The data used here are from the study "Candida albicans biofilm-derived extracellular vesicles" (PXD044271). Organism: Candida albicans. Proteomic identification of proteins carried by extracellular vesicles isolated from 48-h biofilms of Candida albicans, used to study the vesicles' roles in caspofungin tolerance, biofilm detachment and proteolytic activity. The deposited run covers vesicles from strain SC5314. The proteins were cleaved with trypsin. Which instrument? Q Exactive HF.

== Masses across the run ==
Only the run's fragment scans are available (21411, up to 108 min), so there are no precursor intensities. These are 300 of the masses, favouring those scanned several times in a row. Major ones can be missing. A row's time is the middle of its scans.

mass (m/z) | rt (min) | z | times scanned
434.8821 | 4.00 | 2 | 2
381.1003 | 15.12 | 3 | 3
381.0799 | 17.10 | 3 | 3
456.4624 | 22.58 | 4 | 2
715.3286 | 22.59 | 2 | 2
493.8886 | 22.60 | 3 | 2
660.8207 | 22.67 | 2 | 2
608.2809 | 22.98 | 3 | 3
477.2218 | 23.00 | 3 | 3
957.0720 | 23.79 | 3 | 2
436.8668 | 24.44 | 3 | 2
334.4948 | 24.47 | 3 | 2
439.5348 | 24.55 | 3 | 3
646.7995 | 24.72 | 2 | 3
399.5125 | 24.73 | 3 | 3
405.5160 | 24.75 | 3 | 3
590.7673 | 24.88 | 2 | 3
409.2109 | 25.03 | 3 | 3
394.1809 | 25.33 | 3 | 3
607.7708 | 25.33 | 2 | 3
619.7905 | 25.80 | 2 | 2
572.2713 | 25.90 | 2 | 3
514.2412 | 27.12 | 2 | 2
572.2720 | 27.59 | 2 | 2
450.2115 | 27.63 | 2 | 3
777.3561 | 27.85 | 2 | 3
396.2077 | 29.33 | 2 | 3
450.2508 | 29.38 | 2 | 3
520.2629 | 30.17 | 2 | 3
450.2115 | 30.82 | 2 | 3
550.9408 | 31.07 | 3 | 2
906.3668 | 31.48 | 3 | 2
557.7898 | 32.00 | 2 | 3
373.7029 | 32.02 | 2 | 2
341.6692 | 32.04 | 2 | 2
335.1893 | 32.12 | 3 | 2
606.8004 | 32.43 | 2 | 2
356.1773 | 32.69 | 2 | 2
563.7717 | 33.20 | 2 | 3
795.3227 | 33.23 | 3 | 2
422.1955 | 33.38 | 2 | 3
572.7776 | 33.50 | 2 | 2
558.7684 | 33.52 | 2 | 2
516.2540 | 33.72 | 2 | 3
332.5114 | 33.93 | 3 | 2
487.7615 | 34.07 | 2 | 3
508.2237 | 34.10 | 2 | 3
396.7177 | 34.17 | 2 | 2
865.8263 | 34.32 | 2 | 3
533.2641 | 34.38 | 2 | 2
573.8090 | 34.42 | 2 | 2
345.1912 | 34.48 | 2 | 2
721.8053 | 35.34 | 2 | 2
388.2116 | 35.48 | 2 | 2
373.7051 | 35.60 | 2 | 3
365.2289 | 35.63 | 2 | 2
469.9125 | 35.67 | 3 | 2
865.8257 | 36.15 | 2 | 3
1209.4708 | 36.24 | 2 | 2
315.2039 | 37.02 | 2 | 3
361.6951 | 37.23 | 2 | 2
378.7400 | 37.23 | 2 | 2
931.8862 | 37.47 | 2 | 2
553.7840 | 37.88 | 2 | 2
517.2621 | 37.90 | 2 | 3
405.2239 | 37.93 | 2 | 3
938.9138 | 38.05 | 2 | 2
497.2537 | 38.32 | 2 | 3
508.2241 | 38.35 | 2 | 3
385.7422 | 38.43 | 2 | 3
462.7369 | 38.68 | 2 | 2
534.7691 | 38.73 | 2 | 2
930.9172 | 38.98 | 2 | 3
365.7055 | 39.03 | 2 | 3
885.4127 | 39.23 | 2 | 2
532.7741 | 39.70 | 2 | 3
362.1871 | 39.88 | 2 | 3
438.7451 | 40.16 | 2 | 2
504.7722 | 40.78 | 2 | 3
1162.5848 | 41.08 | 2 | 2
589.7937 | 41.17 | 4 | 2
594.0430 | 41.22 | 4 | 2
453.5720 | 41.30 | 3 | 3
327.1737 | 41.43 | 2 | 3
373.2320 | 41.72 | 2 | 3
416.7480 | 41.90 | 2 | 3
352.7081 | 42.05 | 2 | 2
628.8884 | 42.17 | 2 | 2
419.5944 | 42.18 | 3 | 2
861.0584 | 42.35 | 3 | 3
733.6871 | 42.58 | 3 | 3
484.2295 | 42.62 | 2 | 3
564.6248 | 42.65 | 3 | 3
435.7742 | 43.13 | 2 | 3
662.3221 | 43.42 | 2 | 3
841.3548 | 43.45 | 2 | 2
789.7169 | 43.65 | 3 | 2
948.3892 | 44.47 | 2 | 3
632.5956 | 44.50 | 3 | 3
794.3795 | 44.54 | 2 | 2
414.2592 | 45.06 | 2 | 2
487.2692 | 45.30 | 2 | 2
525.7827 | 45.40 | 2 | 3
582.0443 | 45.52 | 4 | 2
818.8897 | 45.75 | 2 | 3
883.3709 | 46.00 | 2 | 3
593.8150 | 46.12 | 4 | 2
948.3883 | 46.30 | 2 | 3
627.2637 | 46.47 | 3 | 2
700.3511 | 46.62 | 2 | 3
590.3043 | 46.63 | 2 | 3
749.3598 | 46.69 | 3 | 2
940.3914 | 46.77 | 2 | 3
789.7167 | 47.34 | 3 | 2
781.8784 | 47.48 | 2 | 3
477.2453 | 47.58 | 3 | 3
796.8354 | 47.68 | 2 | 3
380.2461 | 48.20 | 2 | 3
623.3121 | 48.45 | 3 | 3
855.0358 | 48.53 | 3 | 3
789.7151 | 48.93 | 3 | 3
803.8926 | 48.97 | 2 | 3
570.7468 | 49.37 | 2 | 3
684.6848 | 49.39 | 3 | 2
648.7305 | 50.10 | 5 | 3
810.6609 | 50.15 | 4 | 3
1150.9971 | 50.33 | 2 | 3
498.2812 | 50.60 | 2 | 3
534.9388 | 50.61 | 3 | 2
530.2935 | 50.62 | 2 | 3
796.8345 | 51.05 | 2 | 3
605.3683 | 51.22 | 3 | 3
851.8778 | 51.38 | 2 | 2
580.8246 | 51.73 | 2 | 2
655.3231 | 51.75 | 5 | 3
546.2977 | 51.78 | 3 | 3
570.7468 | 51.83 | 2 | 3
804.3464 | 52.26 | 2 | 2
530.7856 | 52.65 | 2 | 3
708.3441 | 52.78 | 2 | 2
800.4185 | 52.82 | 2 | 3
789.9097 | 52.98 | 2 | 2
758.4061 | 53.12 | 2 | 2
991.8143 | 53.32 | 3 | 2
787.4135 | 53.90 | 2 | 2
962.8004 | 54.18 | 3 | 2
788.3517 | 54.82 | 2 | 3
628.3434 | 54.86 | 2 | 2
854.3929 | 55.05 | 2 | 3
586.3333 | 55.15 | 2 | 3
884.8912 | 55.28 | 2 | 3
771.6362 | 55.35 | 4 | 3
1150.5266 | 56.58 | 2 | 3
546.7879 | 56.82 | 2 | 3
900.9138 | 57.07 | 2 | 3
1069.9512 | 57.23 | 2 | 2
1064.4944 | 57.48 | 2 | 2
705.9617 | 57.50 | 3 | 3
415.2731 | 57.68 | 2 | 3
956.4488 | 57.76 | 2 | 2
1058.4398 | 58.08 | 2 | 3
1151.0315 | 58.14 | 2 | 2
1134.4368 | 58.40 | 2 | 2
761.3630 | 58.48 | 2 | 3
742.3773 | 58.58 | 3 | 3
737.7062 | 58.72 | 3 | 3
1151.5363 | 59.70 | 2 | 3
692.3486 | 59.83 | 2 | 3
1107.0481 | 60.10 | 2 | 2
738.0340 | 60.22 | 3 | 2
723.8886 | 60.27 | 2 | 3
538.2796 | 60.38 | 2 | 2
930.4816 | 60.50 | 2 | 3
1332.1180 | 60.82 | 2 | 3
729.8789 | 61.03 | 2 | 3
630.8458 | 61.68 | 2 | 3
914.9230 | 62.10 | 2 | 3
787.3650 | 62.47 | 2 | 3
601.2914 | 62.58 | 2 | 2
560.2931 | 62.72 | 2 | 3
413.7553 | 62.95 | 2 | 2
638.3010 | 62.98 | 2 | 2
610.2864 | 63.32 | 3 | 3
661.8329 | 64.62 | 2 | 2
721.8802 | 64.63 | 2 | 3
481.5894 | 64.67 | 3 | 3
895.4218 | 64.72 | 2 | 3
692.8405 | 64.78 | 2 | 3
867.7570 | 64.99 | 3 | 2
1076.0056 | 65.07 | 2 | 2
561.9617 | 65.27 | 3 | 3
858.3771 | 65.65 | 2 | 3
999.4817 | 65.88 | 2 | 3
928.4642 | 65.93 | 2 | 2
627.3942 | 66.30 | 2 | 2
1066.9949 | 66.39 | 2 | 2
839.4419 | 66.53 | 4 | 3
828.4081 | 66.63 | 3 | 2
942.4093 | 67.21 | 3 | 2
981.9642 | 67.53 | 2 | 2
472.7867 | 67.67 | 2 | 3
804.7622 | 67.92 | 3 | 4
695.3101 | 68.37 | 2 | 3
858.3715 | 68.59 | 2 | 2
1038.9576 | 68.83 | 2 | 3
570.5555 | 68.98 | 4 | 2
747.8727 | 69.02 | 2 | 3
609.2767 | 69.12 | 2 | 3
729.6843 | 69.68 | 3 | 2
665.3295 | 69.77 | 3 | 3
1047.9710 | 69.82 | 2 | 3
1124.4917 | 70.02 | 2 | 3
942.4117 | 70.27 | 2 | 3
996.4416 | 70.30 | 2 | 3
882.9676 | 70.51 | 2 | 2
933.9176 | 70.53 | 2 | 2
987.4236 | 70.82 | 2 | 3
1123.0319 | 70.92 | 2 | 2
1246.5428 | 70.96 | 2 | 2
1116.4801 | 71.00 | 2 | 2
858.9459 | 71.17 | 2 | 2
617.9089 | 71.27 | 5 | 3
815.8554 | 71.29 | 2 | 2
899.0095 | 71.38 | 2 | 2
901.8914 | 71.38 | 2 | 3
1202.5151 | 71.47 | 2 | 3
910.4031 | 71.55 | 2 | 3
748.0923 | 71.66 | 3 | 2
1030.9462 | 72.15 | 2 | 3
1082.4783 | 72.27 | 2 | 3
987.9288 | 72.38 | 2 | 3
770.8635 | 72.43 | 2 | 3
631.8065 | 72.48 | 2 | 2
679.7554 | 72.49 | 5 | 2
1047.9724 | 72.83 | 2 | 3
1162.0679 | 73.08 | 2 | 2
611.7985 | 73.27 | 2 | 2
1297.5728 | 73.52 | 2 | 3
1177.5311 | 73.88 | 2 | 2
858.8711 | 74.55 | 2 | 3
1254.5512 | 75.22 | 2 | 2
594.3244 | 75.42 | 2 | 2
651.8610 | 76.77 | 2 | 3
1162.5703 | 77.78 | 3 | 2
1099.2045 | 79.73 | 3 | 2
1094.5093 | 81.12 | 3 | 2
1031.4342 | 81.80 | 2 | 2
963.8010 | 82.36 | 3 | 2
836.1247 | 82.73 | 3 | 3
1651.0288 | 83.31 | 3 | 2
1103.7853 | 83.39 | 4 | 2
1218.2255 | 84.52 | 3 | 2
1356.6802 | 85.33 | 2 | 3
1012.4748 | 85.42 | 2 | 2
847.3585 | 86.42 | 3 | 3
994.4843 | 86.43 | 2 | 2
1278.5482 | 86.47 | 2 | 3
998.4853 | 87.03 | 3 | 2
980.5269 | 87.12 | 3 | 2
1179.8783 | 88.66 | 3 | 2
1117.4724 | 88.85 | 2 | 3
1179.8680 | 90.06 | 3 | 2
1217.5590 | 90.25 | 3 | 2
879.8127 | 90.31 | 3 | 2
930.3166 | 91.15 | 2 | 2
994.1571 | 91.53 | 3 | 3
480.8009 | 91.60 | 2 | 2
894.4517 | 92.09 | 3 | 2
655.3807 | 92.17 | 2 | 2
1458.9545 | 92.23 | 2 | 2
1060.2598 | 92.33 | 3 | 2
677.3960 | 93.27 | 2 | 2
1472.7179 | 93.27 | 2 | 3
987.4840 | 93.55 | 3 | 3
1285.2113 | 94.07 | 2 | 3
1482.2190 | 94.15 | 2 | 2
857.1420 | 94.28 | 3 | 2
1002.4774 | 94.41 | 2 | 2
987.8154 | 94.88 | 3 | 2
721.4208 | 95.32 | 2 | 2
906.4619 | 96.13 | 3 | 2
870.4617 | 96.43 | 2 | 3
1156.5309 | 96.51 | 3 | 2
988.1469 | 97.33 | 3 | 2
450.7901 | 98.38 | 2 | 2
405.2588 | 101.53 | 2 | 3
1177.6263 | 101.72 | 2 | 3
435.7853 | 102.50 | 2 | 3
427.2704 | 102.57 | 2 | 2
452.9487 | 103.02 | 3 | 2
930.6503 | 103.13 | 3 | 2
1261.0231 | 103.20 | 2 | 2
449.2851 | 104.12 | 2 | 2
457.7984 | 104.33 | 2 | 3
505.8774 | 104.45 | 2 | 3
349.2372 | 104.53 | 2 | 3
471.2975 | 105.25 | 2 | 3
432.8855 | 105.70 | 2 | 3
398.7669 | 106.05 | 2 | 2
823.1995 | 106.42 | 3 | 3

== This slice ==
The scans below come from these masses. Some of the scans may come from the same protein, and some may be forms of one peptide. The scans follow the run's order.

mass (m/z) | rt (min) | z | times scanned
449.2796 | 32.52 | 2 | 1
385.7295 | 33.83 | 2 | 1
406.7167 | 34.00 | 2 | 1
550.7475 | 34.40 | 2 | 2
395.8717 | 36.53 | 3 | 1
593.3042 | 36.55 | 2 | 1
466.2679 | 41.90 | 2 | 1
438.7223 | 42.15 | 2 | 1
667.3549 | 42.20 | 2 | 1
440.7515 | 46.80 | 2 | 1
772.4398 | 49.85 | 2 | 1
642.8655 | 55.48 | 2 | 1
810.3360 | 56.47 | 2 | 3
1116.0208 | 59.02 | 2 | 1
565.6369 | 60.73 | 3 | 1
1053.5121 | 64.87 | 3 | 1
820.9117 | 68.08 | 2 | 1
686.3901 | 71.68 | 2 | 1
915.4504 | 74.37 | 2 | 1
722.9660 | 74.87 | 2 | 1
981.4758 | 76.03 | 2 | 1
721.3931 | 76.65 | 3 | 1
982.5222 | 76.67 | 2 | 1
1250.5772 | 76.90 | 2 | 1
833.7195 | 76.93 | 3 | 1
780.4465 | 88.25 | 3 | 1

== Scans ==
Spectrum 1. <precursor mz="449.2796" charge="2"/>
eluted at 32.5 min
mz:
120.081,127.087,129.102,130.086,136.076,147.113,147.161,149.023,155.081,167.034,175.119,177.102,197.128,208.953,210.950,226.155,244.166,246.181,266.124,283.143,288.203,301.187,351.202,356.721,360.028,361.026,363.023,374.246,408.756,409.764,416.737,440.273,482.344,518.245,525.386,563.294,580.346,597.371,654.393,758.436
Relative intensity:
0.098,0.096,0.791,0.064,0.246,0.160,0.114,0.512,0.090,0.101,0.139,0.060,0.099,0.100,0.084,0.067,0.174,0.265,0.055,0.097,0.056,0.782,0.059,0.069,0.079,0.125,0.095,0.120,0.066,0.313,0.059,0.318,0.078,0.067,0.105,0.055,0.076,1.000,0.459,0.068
Best hit: RVLIDGPK
Confidence: 0.99
Fragment annotation: [(147.113, "y(1)"), (244.166, "y(2)"), (301.187, "y(3)"), (482.344, "b(4)"), (597.371, "b(5)"), (654.393, "b(6)"), (129.102, "y(1)-H2O"), (130.086, "y(1)-NH3"), (226.155, "y(2)-H2O"), (580.346, "b(5)-NH3"), (440.273, "precursor-H2O^2+"), (127.087, "int(GP-CO)"), (155.081, "int(GP)")]

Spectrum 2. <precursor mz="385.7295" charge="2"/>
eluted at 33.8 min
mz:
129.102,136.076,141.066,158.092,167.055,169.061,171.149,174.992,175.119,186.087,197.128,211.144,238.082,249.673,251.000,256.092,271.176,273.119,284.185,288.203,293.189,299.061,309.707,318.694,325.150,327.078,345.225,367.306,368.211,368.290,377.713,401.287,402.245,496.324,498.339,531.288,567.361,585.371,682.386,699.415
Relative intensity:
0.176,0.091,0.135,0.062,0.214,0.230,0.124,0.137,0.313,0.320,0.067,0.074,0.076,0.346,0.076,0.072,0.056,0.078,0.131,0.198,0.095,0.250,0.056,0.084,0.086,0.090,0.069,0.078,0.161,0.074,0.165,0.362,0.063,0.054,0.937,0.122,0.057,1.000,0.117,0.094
Best hit: ANSPLIR
Confidence: 0.99
Fragment annotation: [(175.119, "y(1)"), (288.203, "y(2)"), (401.287, "y(3)"), (498.339, "y(4)"), (249.673, "y(4)^2+"), (585.371, "y(5)"), (293.189, "y(5)^2+"), (699.415, "y(6)"), (186.087, "b(2)"), (273.119, "b(3)"), (271.176, "y(2)-NH3"), (567.361, "y(5)-H2O"), (284.185, "y(5)-H2O^2+"), (682.386, "y(6)-NH3"), (169.061, "b(2)-NH3"), (256.092, "b(3)-NH3"), (158.092, "a(2)"), (211.144, "int(PL)")]

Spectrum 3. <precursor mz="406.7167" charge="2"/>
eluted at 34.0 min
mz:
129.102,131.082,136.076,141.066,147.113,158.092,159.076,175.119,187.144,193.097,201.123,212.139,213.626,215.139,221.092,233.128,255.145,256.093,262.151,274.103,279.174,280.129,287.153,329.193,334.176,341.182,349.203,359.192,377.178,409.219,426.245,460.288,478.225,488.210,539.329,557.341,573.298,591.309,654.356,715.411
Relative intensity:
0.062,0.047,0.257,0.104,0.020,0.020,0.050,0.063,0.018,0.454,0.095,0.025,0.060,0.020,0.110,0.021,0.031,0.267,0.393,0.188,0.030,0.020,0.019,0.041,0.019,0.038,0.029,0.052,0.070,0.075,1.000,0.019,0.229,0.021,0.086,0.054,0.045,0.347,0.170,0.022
Best hit: GTDIPGPR
Confidence: 0.99
Fragment annotation: [(175.119, "y(1)"), (329.193, "y(3)"), (426.245, "y(4)"), (213.626, "y(4)^2+"), (539.329, "y(5)"), (654.356, "y(6)"), (159.076, "b(2)"), (274.103, "b(3)"), (158.092, "y(1)-NH3"), (255.145, "y(2)-NH3"), (409.219, "y(4)-NH3"), (141.066, "b(2)-H2O"), (256.093, "b(3)-H2O"), (131.082, "a(2)")]
Further peaks fit a co-eluting peptide: GYLTDSR (2+, m/z 406.20): b(2) 221.092, y(2) 262.151, b(3) 334.176, y(3) 377.178, y(4) 478.225, y(5) 591.309

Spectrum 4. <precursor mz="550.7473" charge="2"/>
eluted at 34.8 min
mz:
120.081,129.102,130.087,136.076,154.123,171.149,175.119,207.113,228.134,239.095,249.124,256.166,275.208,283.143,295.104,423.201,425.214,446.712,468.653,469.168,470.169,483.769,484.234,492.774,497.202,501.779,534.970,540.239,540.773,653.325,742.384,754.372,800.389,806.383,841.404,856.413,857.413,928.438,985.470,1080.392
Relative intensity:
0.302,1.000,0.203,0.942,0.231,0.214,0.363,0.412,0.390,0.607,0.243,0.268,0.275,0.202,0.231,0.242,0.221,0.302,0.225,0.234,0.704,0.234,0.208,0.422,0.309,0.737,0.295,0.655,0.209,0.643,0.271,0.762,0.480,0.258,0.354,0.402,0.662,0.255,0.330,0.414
Best hit: GDSSTIDSYR
Confidence: 0.99
Fragment annotation: [(175.119, "y(1)"), (425.214, "y(3)"), (540.239, "y(4)"), (653.325, "y(5)"), (754.372, "y(6)"), (841.404, "y(7)"), (928.438, "y(8)"), (136.076, "immonium Y")]

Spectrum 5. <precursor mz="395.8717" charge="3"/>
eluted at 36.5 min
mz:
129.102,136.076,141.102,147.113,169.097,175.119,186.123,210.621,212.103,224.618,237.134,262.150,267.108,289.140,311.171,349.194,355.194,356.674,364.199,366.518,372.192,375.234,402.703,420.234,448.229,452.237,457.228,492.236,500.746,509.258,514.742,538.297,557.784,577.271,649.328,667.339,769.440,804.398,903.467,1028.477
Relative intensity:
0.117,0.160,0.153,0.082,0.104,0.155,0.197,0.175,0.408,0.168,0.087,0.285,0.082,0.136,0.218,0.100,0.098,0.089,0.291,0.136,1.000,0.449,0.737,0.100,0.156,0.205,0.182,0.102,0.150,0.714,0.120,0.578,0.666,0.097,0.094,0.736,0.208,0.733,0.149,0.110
Best hit: APNVHEYLSR
Confidence: 0.99
Fragment annotation: [(175.119, "y(1)"), (262.150, "y(2)"), (375.234, "y(3)"), (538.297, "y(4)"), (667.339, "y(5)"), (804.398, "y(6)"), (402.703, "y(6)^2+"), (903.467, "y(7)"), (452.237, "y(7)^2+"), (509.258, "y(8)^2+"), (557.784, "y(9)^2+"), (372.192, "y(9)^3+"), (169.097, "b(2)"), (649.328, "y(5)-H2O"), (500.746, "y(8)-NH3^2+"), (364.199, "b(4)-H2O"), (141.102, "a(2)"), (212.103, "int(PN)"), (237.134, "int(VH)"), (267.108, "int(HE)"), (311.171, "int(PNV)"), (448.229, "int(PNVH)"), (577.271, "int(PNVHE)"), (136.076, "immonium Y")]

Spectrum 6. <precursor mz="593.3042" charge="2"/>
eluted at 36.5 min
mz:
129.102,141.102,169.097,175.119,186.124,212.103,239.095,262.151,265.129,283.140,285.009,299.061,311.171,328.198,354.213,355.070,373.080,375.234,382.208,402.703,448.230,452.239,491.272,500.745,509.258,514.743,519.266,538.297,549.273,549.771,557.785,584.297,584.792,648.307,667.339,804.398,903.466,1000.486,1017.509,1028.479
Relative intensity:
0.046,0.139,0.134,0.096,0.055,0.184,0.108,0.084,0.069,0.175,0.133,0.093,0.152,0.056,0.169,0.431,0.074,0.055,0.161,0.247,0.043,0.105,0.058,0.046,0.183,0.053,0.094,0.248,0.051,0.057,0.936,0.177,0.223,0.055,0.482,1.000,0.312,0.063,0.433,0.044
Same neutral mass as scan 5, in a different charge state and at about the same time. Recurring here: scan 5's y(4), y(5), y(6), y(6)^2+, y(7), y(7)^2+, y(8)^2+ and y(9)^2+.
Best hit: APNVHEYLSR
Confidence: 0.99
Fragment annotation: [(175.119, "y(1)"), (262.151, "y(2)"), (375.234, "y(3)"), (538.297, "y(4)"), (667.339, "y(5)"), (804.398, "y(6)"), (402.703, "y(6)^2+"), (903.466, "y(7)"), (452.239, "y(7)^2+"), (1017.509, "y(8)"), (509.258, "y(8)^2+"), (557.785, "y(9)^2+"), (169.097, "b(2)"), (283.140, "b(3)"), (382.208, "b(4)"), (519.266, "b(5)"), (648.307, "b(6)"), (1000.486, "y(8)-NH3"), (500.745, "y(8)-NH3^2+"), (549.273, "y(9)-NH3^2+"), (265.129, "b(3)-H2O"), (141.102, "a(2)"), (354.213, "a(4)"), (491.272, "a(5)"), (584.297, "precursor-H2O^2+"), (584.792, "precursor-NH3^2+"), (212.103, "int(PN)"), (311.171, "int(PNV)"), (448.230, "int(PNVH)"), (549.771, "y(9)-NH3^2+ 13C")]

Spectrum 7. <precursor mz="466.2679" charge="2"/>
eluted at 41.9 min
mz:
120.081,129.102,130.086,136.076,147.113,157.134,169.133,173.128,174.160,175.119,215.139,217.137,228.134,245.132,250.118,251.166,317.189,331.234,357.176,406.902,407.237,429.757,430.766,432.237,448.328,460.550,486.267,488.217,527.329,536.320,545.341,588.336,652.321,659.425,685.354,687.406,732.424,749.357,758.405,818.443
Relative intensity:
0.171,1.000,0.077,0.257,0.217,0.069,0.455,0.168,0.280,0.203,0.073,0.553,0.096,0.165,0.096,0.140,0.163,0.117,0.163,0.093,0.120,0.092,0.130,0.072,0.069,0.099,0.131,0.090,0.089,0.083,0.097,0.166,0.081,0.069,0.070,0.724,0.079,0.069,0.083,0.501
Best hit: IMVQEIAK
Confidence: 0.99
Fragment annotation: [(147.113, "y(1)"), (331.234, "y(3)"), (588.336, "y(5)"), (687.406, "y(6)"), (818.443, "y(7)"), (245.132, "b(2)"), (129.102, "y(1)-H2O"), (130.086, "y(1)-NH3"), (217.137, "a(2)"), (357.176, "int(VQE)"), (488.217, "int(MVQE)")]

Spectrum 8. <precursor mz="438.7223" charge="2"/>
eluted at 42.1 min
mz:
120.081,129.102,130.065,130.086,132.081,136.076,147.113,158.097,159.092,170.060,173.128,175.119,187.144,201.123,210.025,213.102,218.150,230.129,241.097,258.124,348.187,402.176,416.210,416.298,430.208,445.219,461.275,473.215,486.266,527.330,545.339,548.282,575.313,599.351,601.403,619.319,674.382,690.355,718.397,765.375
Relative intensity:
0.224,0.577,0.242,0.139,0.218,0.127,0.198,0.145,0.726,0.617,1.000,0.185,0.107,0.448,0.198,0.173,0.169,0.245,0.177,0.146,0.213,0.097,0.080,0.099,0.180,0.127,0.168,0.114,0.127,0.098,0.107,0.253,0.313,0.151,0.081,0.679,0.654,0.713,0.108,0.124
Best hit: WAASGWAK
Confidence: 0.99
Fragment annotation: [(147.113, "y(1)"), (218.150, "y(2)"), (548.282, "y(5)"), (619.319, "y(6)"), (690.355, "y(7)"), (258.124, "b(2)"), (473.215, "b(5)"), (129.102, "y(1)-H2O"), (130.086, "y(1)-NH3"), (201.123, "y(2)-NH3"), (230.129, "a(2)"), (445.219, "a(5)"), (430.208, "precursor-NH3^2+"), (402.176, "int(ASGW)"), (159.092, "immonium W")]

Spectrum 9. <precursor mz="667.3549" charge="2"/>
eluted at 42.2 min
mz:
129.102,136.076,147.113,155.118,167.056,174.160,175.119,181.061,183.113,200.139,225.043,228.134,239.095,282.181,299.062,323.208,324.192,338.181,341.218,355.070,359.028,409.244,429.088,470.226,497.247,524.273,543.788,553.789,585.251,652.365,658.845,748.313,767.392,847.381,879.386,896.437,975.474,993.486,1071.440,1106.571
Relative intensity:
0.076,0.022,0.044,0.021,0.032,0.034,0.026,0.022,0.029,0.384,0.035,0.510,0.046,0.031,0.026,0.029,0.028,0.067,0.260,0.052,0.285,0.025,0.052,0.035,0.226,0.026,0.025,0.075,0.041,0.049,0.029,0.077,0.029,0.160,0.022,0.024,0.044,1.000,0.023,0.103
Best hit: NLIPEDKDYVK
Confidence: 0.99
Fragment annotation: [(147.113, "y(1)"), (409.244, "y(3)"), (524.273, "y(4)"), (652.365, "y(5)"), (767.392, "y(6)"), (896.437, "y(7)"), (993.486, "y(8)"), (497.247, "y(8)^2+"), (1106.571, "y(9)"), (553.789, "y(9)^2+"), (228.134, "b(2)"), (341.218, "b(3)"), (129.102, "y(1)-H2O"), (975.474, "y(8)-H2O"), (323.208, "b(3)-H2O"), (324.192, "b(3)-NH3"), (200.139, "a(2)"), (658.845, "precursor-NH3^2+"), (470.226, "int(PEDK)"), (585.251, "int(PEDKD)"), (748.313, "int(PEDKDY)"), (136.076, "immonium Y")]

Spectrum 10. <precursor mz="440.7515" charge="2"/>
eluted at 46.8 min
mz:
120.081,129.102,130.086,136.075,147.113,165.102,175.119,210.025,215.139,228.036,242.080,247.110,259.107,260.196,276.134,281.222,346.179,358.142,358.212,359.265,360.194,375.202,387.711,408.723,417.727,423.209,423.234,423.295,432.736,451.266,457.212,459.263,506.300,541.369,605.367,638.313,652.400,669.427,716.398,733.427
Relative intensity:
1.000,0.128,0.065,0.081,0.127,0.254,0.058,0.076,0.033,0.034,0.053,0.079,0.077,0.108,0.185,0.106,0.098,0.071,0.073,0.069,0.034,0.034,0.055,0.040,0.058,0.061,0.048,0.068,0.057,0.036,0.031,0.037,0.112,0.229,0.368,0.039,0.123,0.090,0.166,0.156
Best hit: FQVM(+15.99)VLK
Confidence: 0.99
Fragment annotation: [(147.113, "y(1)"), (260.196, "y(2)"), (359.265, "y(3)"), (506.300, "y(4)"), (605.367, "y(5)"), (733.427, "y(6)"), (276.134, "b(2)"), (375.202, "b(3)"), (129.102, "y(1)-H2O"), (130.086, "y(1)-NH3"), (541.369, "y(5)-CH4SO"), (669.427, "y(6)-CH4SO"), (716.398, "y(6)-NH3"), (259.107, "b(2)-NH3"), (247.110, "int(VM(+15.99))"), (346.179, "int(VM(+15.99)V)"), (360.194, "int(M(+15.99)VL)"), (459.263, "int(VM(+15.99)VL)"), (120.081, "immonium F")]

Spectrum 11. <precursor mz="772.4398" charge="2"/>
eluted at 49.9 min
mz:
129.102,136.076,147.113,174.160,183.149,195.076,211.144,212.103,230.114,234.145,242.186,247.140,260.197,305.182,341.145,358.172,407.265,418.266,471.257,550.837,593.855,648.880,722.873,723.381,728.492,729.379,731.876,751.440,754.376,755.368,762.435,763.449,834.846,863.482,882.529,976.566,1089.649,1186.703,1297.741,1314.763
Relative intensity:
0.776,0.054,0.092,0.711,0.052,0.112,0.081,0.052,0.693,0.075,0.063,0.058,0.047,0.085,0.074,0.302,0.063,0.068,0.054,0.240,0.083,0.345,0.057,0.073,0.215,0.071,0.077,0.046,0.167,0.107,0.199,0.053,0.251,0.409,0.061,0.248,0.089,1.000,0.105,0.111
Best hit: TQQPIITGTSVIASK
Confidence: 0.99
Fragment annotation: [(147.113, "y(1)"), (234.145, "y(2)"), (305.182, "y(3)"), (418.266, "y(4)"), (762.435, "y(8)"), (863.482, "y(9)"), (976.566, "y(10)"), (1089.649, "y(11)"), (1186.703, "y(12)"), (593.855, "y(12)^2+"), (1314.763, "y(13)"), (230.114, "b(2)"), (358.172, "b(3)"), (129.102, "y(1)-H2O"), (1297.741, "y(13)-NH3"), (648.880, "y(13)-H2O^2+"), (212.103, "b(2)-H2O"), (341.145, "b(3)-NH3"), (183.149, "int(PI-CO)"), (211.144, "int(PI)")]

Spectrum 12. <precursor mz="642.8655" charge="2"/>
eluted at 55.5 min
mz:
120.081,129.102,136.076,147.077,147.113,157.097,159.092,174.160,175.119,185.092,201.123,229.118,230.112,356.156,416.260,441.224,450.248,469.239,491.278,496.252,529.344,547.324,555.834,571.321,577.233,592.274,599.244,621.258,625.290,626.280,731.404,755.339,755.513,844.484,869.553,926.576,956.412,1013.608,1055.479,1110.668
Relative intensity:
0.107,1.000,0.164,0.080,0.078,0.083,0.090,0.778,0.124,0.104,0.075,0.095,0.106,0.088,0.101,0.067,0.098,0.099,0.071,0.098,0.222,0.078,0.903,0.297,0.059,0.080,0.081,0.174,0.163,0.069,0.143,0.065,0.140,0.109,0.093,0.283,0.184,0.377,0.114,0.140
Best hit: SSPSGNIILQLR
Confidence: 0.99
Fragment annotation: [(175.119, "y(1)"), (416.260, "y(3)"), (529.344, "y(4)"), (755.513, "y(6)"), (869.553, "y(7)"), (926.576, "y(8)"), (1013.608, "y(9)"), (1110.668, "y(10)"), (555.834, "y(10)^2+"), (547.324, "y(10)-NH3^2+"), (625.290, "b(7)-H2O"), (626.280, "b(7)-NH3"), (147.077, "a(2)"), (356.156, "int(PSGN)"), (469.239, "int(PSGNI)")]

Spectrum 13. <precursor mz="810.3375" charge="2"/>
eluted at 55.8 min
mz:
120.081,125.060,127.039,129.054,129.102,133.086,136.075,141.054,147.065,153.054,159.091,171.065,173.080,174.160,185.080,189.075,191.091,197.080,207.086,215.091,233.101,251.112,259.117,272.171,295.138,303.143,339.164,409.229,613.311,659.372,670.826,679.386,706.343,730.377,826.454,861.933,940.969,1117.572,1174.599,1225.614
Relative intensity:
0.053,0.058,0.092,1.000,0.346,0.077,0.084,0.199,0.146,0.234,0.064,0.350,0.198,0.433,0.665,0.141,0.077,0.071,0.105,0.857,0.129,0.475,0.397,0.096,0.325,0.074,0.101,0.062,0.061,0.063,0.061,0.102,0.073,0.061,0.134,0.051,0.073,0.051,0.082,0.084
Best hit: no peptide assigned

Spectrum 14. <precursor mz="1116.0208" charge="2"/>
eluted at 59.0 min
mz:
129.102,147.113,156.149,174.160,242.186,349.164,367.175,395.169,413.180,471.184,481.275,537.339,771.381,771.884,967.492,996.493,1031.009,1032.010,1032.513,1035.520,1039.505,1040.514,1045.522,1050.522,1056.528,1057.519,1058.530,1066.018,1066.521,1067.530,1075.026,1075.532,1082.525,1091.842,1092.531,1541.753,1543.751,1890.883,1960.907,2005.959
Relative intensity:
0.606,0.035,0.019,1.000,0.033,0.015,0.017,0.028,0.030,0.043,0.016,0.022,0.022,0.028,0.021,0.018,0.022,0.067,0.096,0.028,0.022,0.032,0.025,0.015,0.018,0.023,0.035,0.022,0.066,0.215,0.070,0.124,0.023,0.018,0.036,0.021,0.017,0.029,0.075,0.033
Best hit: no confident match

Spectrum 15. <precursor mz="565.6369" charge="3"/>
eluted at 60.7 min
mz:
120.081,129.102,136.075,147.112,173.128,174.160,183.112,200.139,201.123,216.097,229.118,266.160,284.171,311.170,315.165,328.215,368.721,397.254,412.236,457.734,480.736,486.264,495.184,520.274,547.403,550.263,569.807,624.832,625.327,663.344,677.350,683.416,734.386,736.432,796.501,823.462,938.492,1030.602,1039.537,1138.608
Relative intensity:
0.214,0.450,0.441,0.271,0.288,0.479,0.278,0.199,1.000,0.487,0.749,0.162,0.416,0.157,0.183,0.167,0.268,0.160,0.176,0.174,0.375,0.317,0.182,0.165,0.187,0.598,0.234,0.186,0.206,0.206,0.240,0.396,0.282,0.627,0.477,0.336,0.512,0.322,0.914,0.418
Best hit: LDLSQVTDSPLEIHK
Confidence: 0.99
Fragment annotation: [(147.112, "y(1)"), (284.171, "y(2)"), (397.254, "y(3)"), (736.432, "y(6)"), (368.721, "y(6)^2+"), (823.462, "y(7)"), (412.236, "y(7)^2+"), (938.492, "y(8)"), (1039.537, "y(9)"), (520.274, "y(9)^2+"), (1138.608, "y(10)"), (569.807, "y(10)^2+"), (677.350, "y(12)^2+"), (229.118, "b(2)"), (129.102, "y(1)-H2O"), (266.160, "y(2)-H2O"), (624.832, "y(11)-H2O^2+"), (625.327, "y(11)-NH3^2+"), (201.123, "a(2)"), (216.097, "int(SQ)"), (315.165, "int(SQV)")]

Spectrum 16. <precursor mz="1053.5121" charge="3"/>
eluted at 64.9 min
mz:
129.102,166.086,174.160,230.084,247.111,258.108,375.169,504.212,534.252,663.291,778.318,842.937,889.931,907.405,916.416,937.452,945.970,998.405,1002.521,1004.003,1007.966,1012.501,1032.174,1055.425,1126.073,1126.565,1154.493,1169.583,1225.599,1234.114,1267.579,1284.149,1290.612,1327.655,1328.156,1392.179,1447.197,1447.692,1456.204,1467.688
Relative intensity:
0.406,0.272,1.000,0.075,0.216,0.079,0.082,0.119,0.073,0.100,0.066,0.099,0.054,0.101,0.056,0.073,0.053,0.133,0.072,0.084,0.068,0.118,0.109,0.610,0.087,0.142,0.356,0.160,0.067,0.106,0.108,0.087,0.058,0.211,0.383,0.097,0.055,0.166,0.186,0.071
Best hit: VM(+15.99)QESTQSGGIRPFGVSLLVGGYDESNEGK as its M+1 isotope
Confidence: 0.99
Fragment annotation: [(534.252, "y(5)"), (663.291, "y(6)"), (778.318, "y(7)"), (998.405, "y(9)"), (1055.425, "y(10)"), (1154.493, "y(11)"), (1267.579, "y(12)"), (1467.688, "y(14)"), (1012.501, "y(19)^2+"), (1126.073, "y(22)^2+"), (1169.583, "y(23)^2+"), (1284.149, "y(25)^2+"), (1327.655, "y(26)^2+"), (1392.179, "y(27)^2+"), (1456.204, "y(28)^2+"), (247.111, "b(2)"), (375.169, "b(3)"), (504.212, "b(4)"), (1290.612, "b(12)"), (945.970, "b(18)^2+"), (1002.521, "b(19)^2+"), (129.102, "y(1)-H2O"), (1004.003, "y(19)-NH3^2+"), (1447.197, "y(28)-H2O^2+"), (1447.692, "y(28)-NH3^2+"), (937.452, "b(18)-NH3^2+"), (258.108, "int(QE)"), (1126.565, "y(22)^2+ 13C"), (1328.156, "y(26)^2+ 13C")]

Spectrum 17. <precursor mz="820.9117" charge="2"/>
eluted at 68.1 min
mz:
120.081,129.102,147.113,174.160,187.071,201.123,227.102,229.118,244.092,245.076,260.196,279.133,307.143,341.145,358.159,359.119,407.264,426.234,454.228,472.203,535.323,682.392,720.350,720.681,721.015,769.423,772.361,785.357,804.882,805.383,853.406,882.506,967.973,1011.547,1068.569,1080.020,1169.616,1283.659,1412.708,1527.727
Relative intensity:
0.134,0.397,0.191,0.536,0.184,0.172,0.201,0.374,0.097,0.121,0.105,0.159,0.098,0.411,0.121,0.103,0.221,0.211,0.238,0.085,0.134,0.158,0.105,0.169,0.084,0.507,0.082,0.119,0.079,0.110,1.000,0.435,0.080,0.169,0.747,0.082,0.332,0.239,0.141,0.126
Best hit: LDENTGELSFQFIK
Confidence: 0.99
Fragment annotation: [(147.113, "y(1)"), (260.196, "y(2)"), (407.264, "y(3)"), (535.323, "y(4)"), (682.392, "y(5)"), (769.423, "y(6)"), (882.506, "y(7)"), (1011.547, "y(8)"), (1068.569, "y(9)"), (1169.616, "y(10)"), (1283.659, "y(11)"), (1412.708, "y(12)"), (1527.727, "y(13)"), (229.118, "b(2)"), (358.159, "b(3)"), (472.203, "b(4)"), (129.102, "y(1)-H2O"), (201.123, "a(2)"), (187.071, "int(GE)"), (244.092, "int(EN)"), (245.076, "int(DE)"), (359.119, "int(DEN)"), (120.081, "immonium F")]

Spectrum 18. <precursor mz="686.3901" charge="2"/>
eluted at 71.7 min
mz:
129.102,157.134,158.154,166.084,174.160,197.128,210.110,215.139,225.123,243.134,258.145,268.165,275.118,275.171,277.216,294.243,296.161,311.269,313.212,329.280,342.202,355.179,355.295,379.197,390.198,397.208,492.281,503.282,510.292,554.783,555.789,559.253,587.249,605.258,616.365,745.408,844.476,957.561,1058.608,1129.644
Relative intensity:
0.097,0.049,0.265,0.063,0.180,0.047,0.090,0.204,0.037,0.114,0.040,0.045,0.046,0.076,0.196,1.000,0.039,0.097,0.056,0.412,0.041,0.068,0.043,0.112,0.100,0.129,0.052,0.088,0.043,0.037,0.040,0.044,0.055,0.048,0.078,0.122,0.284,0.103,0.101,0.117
Best hit: ELATIVEIIDQK
Confidence: 0.99
Fragment annotation: [(275.171, "y(2)"), (390.198, "y(3)"), (503.282, "y(4)"), (616.365, "y(5)"), (745.408, "y(6)"), (844.476, "y(7)"), (957.561, "y(8)"), (1058.608, "y(9)"), (1129.644, "y(10)"), (243.134, "b(2)"), (129.102, "y(1)-H2O"), (258.145, "y(2)-NH3"), (225.123, "b(2)-H2O"), (296.161, "b(3)-H2O"), (397.208, "b(4)-H2O"), (510.292, "b(5)-H2O"), (215.139, "a(2)"), (342.202, "int(IVE)")]

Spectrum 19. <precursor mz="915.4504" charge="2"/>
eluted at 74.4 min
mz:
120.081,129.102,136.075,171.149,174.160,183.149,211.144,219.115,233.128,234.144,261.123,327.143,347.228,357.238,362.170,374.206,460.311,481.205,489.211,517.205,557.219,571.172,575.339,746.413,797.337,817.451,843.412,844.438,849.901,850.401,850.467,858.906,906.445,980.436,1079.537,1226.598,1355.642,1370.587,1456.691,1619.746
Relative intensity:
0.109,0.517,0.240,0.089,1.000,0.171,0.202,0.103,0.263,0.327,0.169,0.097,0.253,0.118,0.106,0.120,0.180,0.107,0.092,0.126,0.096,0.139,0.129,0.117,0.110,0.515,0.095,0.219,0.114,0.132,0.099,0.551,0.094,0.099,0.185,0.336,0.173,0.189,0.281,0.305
Best hit: IPYTEFNDFQDILSK
Confidence: 0.99
Fragment annotation: [(234.144, "y(2)"), (347.228, "y(3)"), (460.311, "y(4)"), (575.339, "y(5)"), (850.467, "y(7)"), (1079.537, "y(9)"), (1226.598, "y(10)"), (1355.642, "y(11)"), (1456.691, "y(12)"), (1619.746, "y(13)"), (858.906, "y(14)^2+"), (211.144, "b(2)"), (374.206, "b(3)"), (980.436, "b(8)"), (1370.587, "b(11)"), (129.102, "y(1)-H2O"), (849.901, "y(14)-H2O^2+"), (850.401, "y(14)-NH3^2+"), (183.149, "a(2)"), (906.445, "precursor-H2O^2+"), (233.128, "int(PY-CO)"), (261.123, "int(PY)"), (362.170, "int(PYT)"), (120.081, "immonium F"), (136.075, "immonium Y")]

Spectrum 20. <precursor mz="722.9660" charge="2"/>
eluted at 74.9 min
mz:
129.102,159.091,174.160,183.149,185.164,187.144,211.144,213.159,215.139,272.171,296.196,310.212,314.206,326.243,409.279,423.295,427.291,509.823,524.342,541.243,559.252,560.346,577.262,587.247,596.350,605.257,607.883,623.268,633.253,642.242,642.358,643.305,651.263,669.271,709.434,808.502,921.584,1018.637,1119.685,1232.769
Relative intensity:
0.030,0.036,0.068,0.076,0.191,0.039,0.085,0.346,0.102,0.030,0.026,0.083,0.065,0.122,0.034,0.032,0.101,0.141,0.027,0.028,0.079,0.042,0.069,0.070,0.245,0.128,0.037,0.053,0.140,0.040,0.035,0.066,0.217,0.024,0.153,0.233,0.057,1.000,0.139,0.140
Best hit: IVLTPIVLPNLPR
Confidence: 0.99
Fragment annotation: [(272.171, "y(2)"), (596.350, "y(5)"), (709.434, "y(6)"), (808.502, "y(7)"), (921.584, "y(8)"), (1018.637, "y(9)"), (509.823, "y(9)^2+"), (1119.685, "y(10)"), (560.346, "y(10)^2+"), (1232.769, "y(11)"), (213.159, "b(2)"), (326.243, "b(3)"), (427.291, "b(4)"), (524.342, "b(5)"), (607.883, "y(11)-H2O^2+"), (409.279, "b(4)-H2O"), (185.164, "a(2)"), (183.149, "int(PI-CO)"), (187.144, "int(LT-CO)"), (211.144, "int(PI)"), (215.139, "int(LT)"), (296.196, "int(VLT-H2O)"), (310.212, "int(PIV)"), (314.206, "int(VLT)"), (423.295, "int(PIVL)")]

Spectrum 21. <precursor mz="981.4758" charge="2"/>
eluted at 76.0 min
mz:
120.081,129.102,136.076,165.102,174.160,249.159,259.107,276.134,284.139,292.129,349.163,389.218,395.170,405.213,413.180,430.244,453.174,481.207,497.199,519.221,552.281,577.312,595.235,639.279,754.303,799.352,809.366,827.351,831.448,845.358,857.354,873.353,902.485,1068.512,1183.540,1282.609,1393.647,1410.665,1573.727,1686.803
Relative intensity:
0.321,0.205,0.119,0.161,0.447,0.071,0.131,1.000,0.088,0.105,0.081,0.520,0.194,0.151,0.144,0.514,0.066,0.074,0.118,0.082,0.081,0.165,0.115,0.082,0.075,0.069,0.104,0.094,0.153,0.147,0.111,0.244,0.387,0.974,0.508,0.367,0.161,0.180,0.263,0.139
Best hit: FQLYQVDPSGSYFPWK
Confidence: 0.99
Fragment annotation: [(430.244, "y(3)"), (577.312, "y(4)"), (1068.512, "y(9)"), (1183.540, "y(10)"), (1282.609, "y(11)"), (1410.665, "y(12)"), (1573.727, "y(13)"), (1686.803, "y(14)"), (276.134, "b(2)"), (389.218, "b(3)"), (552.281, "b(4)"), (129.102, "y(1)-H2O"), (1393.647, "y(12)-NH3"), (259.107, "b(2)-NH3"), (284.139, "int(PW)"), (292.129, "int(YQ)"), (405.213, "int(QLY)"), (639.279, "int(PSGSYF)"), (120.081, "immonium F"), (136.076, "immonium Y")]

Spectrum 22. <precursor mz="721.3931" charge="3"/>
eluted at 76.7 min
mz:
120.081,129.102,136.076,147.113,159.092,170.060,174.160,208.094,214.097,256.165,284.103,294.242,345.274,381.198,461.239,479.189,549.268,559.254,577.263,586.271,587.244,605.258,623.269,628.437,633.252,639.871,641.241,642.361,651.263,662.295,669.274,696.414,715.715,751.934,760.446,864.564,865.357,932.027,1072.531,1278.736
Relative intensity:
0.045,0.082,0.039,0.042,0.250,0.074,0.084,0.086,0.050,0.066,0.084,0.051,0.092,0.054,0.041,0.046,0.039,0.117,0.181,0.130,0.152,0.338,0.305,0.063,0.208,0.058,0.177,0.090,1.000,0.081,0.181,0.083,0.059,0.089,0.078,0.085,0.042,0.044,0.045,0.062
Best hit: WNDNLQLEDGIHVALLALK
Confidence: 0.90
Fragment annotation: [(147.113, "y(1)"), (628.437, "y(6)"), (864.564, "y(8)"), (1278.736, "y(12)"), (639.871, "y(12)^2+"), (696.414, "y(13)^2+"), (760.446, "y(14)^2+"), (129.102, "y(1)-H2O"), (751.934, "y(14)-NH3^2+"), (284.103, "b(2)-NH3"), (715.715, "precursor-NH3^3+"), (159.092, "immonium W")]

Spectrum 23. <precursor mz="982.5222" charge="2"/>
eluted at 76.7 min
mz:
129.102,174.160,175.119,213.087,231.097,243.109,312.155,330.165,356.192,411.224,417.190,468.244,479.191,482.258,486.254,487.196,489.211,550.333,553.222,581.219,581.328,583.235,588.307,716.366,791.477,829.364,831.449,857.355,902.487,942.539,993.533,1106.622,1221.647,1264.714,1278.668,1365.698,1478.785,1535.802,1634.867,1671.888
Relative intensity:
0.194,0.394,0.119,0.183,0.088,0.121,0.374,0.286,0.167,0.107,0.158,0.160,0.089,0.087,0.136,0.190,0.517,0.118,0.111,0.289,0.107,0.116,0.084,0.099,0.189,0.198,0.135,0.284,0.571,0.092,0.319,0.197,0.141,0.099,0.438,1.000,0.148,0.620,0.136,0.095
Best hit: ETVVGISGDISDLQYIVR
Confidence: 0.99
Fragment annotation: [(175.119, "y(1)"), (550.333, "y(4)"), (791.477, "y(6)"), (993.533, "y(8)"), (1106.622, "y(9)"), (1221.647, "y(10)"), (1278.668, "y(11)"), (1365.698, "y(12)"), (1478.785, "y(13)"), (1535.802, "y(14)"), (1634.867, "y(15)"), (231.097, "b(2)"), (330.165, "b(3)"), (486.254, "b(5)"), (213.087, "b(2)-H2O"), (312.155, "b(3)-H2O"), (411.224, "b(4)-H2O"), (468.244, "b(5)-H2O"), (581.328, "b(6)-H2O")]

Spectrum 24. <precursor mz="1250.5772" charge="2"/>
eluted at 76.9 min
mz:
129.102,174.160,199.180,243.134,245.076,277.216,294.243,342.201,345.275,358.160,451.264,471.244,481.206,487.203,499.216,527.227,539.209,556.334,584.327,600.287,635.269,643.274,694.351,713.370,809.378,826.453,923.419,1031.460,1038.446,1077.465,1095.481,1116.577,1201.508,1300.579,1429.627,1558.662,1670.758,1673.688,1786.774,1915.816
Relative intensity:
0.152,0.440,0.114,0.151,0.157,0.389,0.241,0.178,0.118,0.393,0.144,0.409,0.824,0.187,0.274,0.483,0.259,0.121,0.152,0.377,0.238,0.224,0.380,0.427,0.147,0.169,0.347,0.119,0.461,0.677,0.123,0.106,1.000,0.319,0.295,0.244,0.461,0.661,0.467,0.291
Best hit: LLDELEIDEEVYDNDGGEYLR as its M+1 isotope
Confidence: 0.99
Fragment annotation: [(451.264, "y(3)"), (694.351, "y(6)"), (809.378, "y(7)"), (923.419, "y(8)"), (1038.446, "y(9)"), (1201.508, "y(10)"), (1300.579, "y(11)"), (1429.627, "y(12)"), (1558.662, "y(13)"), (1673.688, "y(14)"), (1786.774, "y(15)"), (1915.816, "y(16)"), (342.201, "b(3)"), (471.244, "b(4)"), (584.327, "b(5)"), (713.370, "b(6)"), (826.453, "b(7)"), (199.180, "a(2)"), (556.334, "a(5)"), (243.134, "int(EL)"), (245.076, "int(DE)"), (358.160, "int(LDE)"), (487.203, "int(DELE)")]

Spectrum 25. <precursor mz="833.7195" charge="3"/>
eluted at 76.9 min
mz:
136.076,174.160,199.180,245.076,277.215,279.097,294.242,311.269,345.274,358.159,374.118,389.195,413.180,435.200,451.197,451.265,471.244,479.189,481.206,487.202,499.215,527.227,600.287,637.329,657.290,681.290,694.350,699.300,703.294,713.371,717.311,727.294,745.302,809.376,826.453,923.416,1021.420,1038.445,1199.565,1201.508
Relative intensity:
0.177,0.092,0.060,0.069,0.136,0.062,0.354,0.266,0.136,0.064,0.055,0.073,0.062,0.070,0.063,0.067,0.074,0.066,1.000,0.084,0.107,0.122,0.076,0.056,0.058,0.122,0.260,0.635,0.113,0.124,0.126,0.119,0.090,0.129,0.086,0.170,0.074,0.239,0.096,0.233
Best hit: LLDELEIDEEVYDNDGGEYLR
Confidence: 0.99
Fragment annotation: [(451.265, "y(3)"), (637.329, "y(5)"), (694.350, "y(6)"), (809.376, "y(7)"), (923.416, "y(8)"), (1038.445, "y(9)"), (1201.508, "y(10)"), (471.244, "b(4)"), (713.371, "b(6)"), (826.453, "b(7)"), (1199.565, "b(10)"), (1021.420, "y(9)-NH3"), (199.180, "a(2)"), (358.159, "int(LDE)"), (374.118, "int(DEE)"), (487.202, "int(DELE)"), (136.076, "immonium Y")]

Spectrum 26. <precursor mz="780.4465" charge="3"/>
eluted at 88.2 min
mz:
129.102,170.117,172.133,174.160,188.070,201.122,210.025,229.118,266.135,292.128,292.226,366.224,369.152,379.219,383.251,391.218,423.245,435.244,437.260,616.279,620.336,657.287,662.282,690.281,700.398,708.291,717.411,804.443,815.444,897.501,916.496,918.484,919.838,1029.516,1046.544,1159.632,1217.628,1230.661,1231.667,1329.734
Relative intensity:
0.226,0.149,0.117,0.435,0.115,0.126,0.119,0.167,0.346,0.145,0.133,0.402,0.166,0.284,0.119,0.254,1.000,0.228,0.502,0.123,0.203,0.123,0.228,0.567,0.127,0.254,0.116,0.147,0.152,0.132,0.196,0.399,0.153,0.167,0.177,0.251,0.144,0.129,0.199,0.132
Best hit: LANTVVIADIVALQNSITNLEK
Confidence: 0.90
Fragment annotation: [(717.411, "y(6)"), (804.443, "y(7)"), (918.484, "y(8)"), (1046.544, "y(9)"), (1159.632, "y(10)"), (1230.661, "y(11)"), (1329.734, "y(12)"), (897.501, "b(9)"), (129.102, "y(1)-H2O"), (1029.516, "y(9)-NH3")]

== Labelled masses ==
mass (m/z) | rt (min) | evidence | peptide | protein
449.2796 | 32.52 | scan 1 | RVLIDGPK | RPL14
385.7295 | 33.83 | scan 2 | ANSPLIR | PRE8
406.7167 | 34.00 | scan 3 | GTDIPGPR | PRE8
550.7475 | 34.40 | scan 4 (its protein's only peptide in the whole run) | GDSSTIDSYR | Uncharacterized protein (Q59WV8) (rests on one peptide)
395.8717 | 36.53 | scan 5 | APNVHEYLSR | PRE4
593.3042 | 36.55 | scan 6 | APNVHEYLSR | PRE4
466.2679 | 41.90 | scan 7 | IMVQEIAK | PRE8
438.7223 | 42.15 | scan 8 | WAASGWAK | RPL14
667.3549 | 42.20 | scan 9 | NLIPEDKDYVK | PRE4
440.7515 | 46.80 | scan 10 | FQVM(+15.99)VLK | RPL14
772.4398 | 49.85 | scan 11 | TQQPIITGTSVIASK | PRE4
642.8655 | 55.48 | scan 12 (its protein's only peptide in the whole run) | SSPSGNIILQLR | RPL6B (rests on one peptide)
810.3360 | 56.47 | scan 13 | not assigned | -
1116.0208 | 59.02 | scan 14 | not assigned | -
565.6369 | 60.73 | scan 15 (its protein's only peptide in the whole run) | LDLSQVTDSPLEIHK | RFA3 (rests on one peptide)
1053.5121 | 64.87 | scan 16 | VM(+15.99)QESTQSGGIRPFGVSLLVGGYDESNEGK as its M+1 isotope | PRE8
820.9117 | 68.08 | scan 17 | LDENTGELSFQFIK | PRE4
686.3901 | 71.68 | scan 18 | ELATIVEIIDQK | RPL14
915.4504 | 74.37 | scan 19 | IPYTEFNDFQDILSK | Phosphoric monoester hydrolase (A0A1D8PHU6)
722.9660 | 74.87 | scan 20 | IVLTPIVLPNLPR | RPL14
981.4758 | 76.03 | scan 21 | FQLYQVDPSGSYFPWK | PRE8
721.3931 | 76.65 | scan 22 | WNDNLQLEDGIHVALLALK | PRE8
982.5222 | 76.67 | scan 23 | ETVVGISGDISDLQYIVR | PRE4
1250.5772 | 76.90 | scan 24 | LLDELEIDEEVYDNDGGEYLR as its M+1 isotope | PRE4
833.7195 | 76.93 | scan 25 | LLDELEIDEEVYDNDGGEYLR | PRE4
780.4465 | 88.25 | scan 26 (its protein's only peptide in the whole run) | LANTVVIADIVALQNSITNLEK | Uncharacterized protein (Q5AGA8) (rests on one peptide)

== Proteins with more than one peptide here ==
- Scans 1, 8, 10, 18 and 20: 5 peptides of Large ribosomal subunit protein eL14 (RPL14, A0A1D8PFL9). These scans cover residues 25-44, 55-67, 87-94 and 111-117 of its 131 residues.
- Scans 2, 3, 7, 16, 21 and 22: 6 peptides of Proteasome subunit alpha type (PRE8, A0A1D8PTY6). These scans cover residues 51-57, 109-162, 181-199 and 228-235 of its 251 residues.
- Scans 5, 6, 9, 11, 17, 23, 24 and 25: 6 peptides of Proteasome subunit beta (PRE4, A0A1D8PNC8). These scans cover residues 43-57, 90-138, 197-207 and 242-255 of its 278 residues.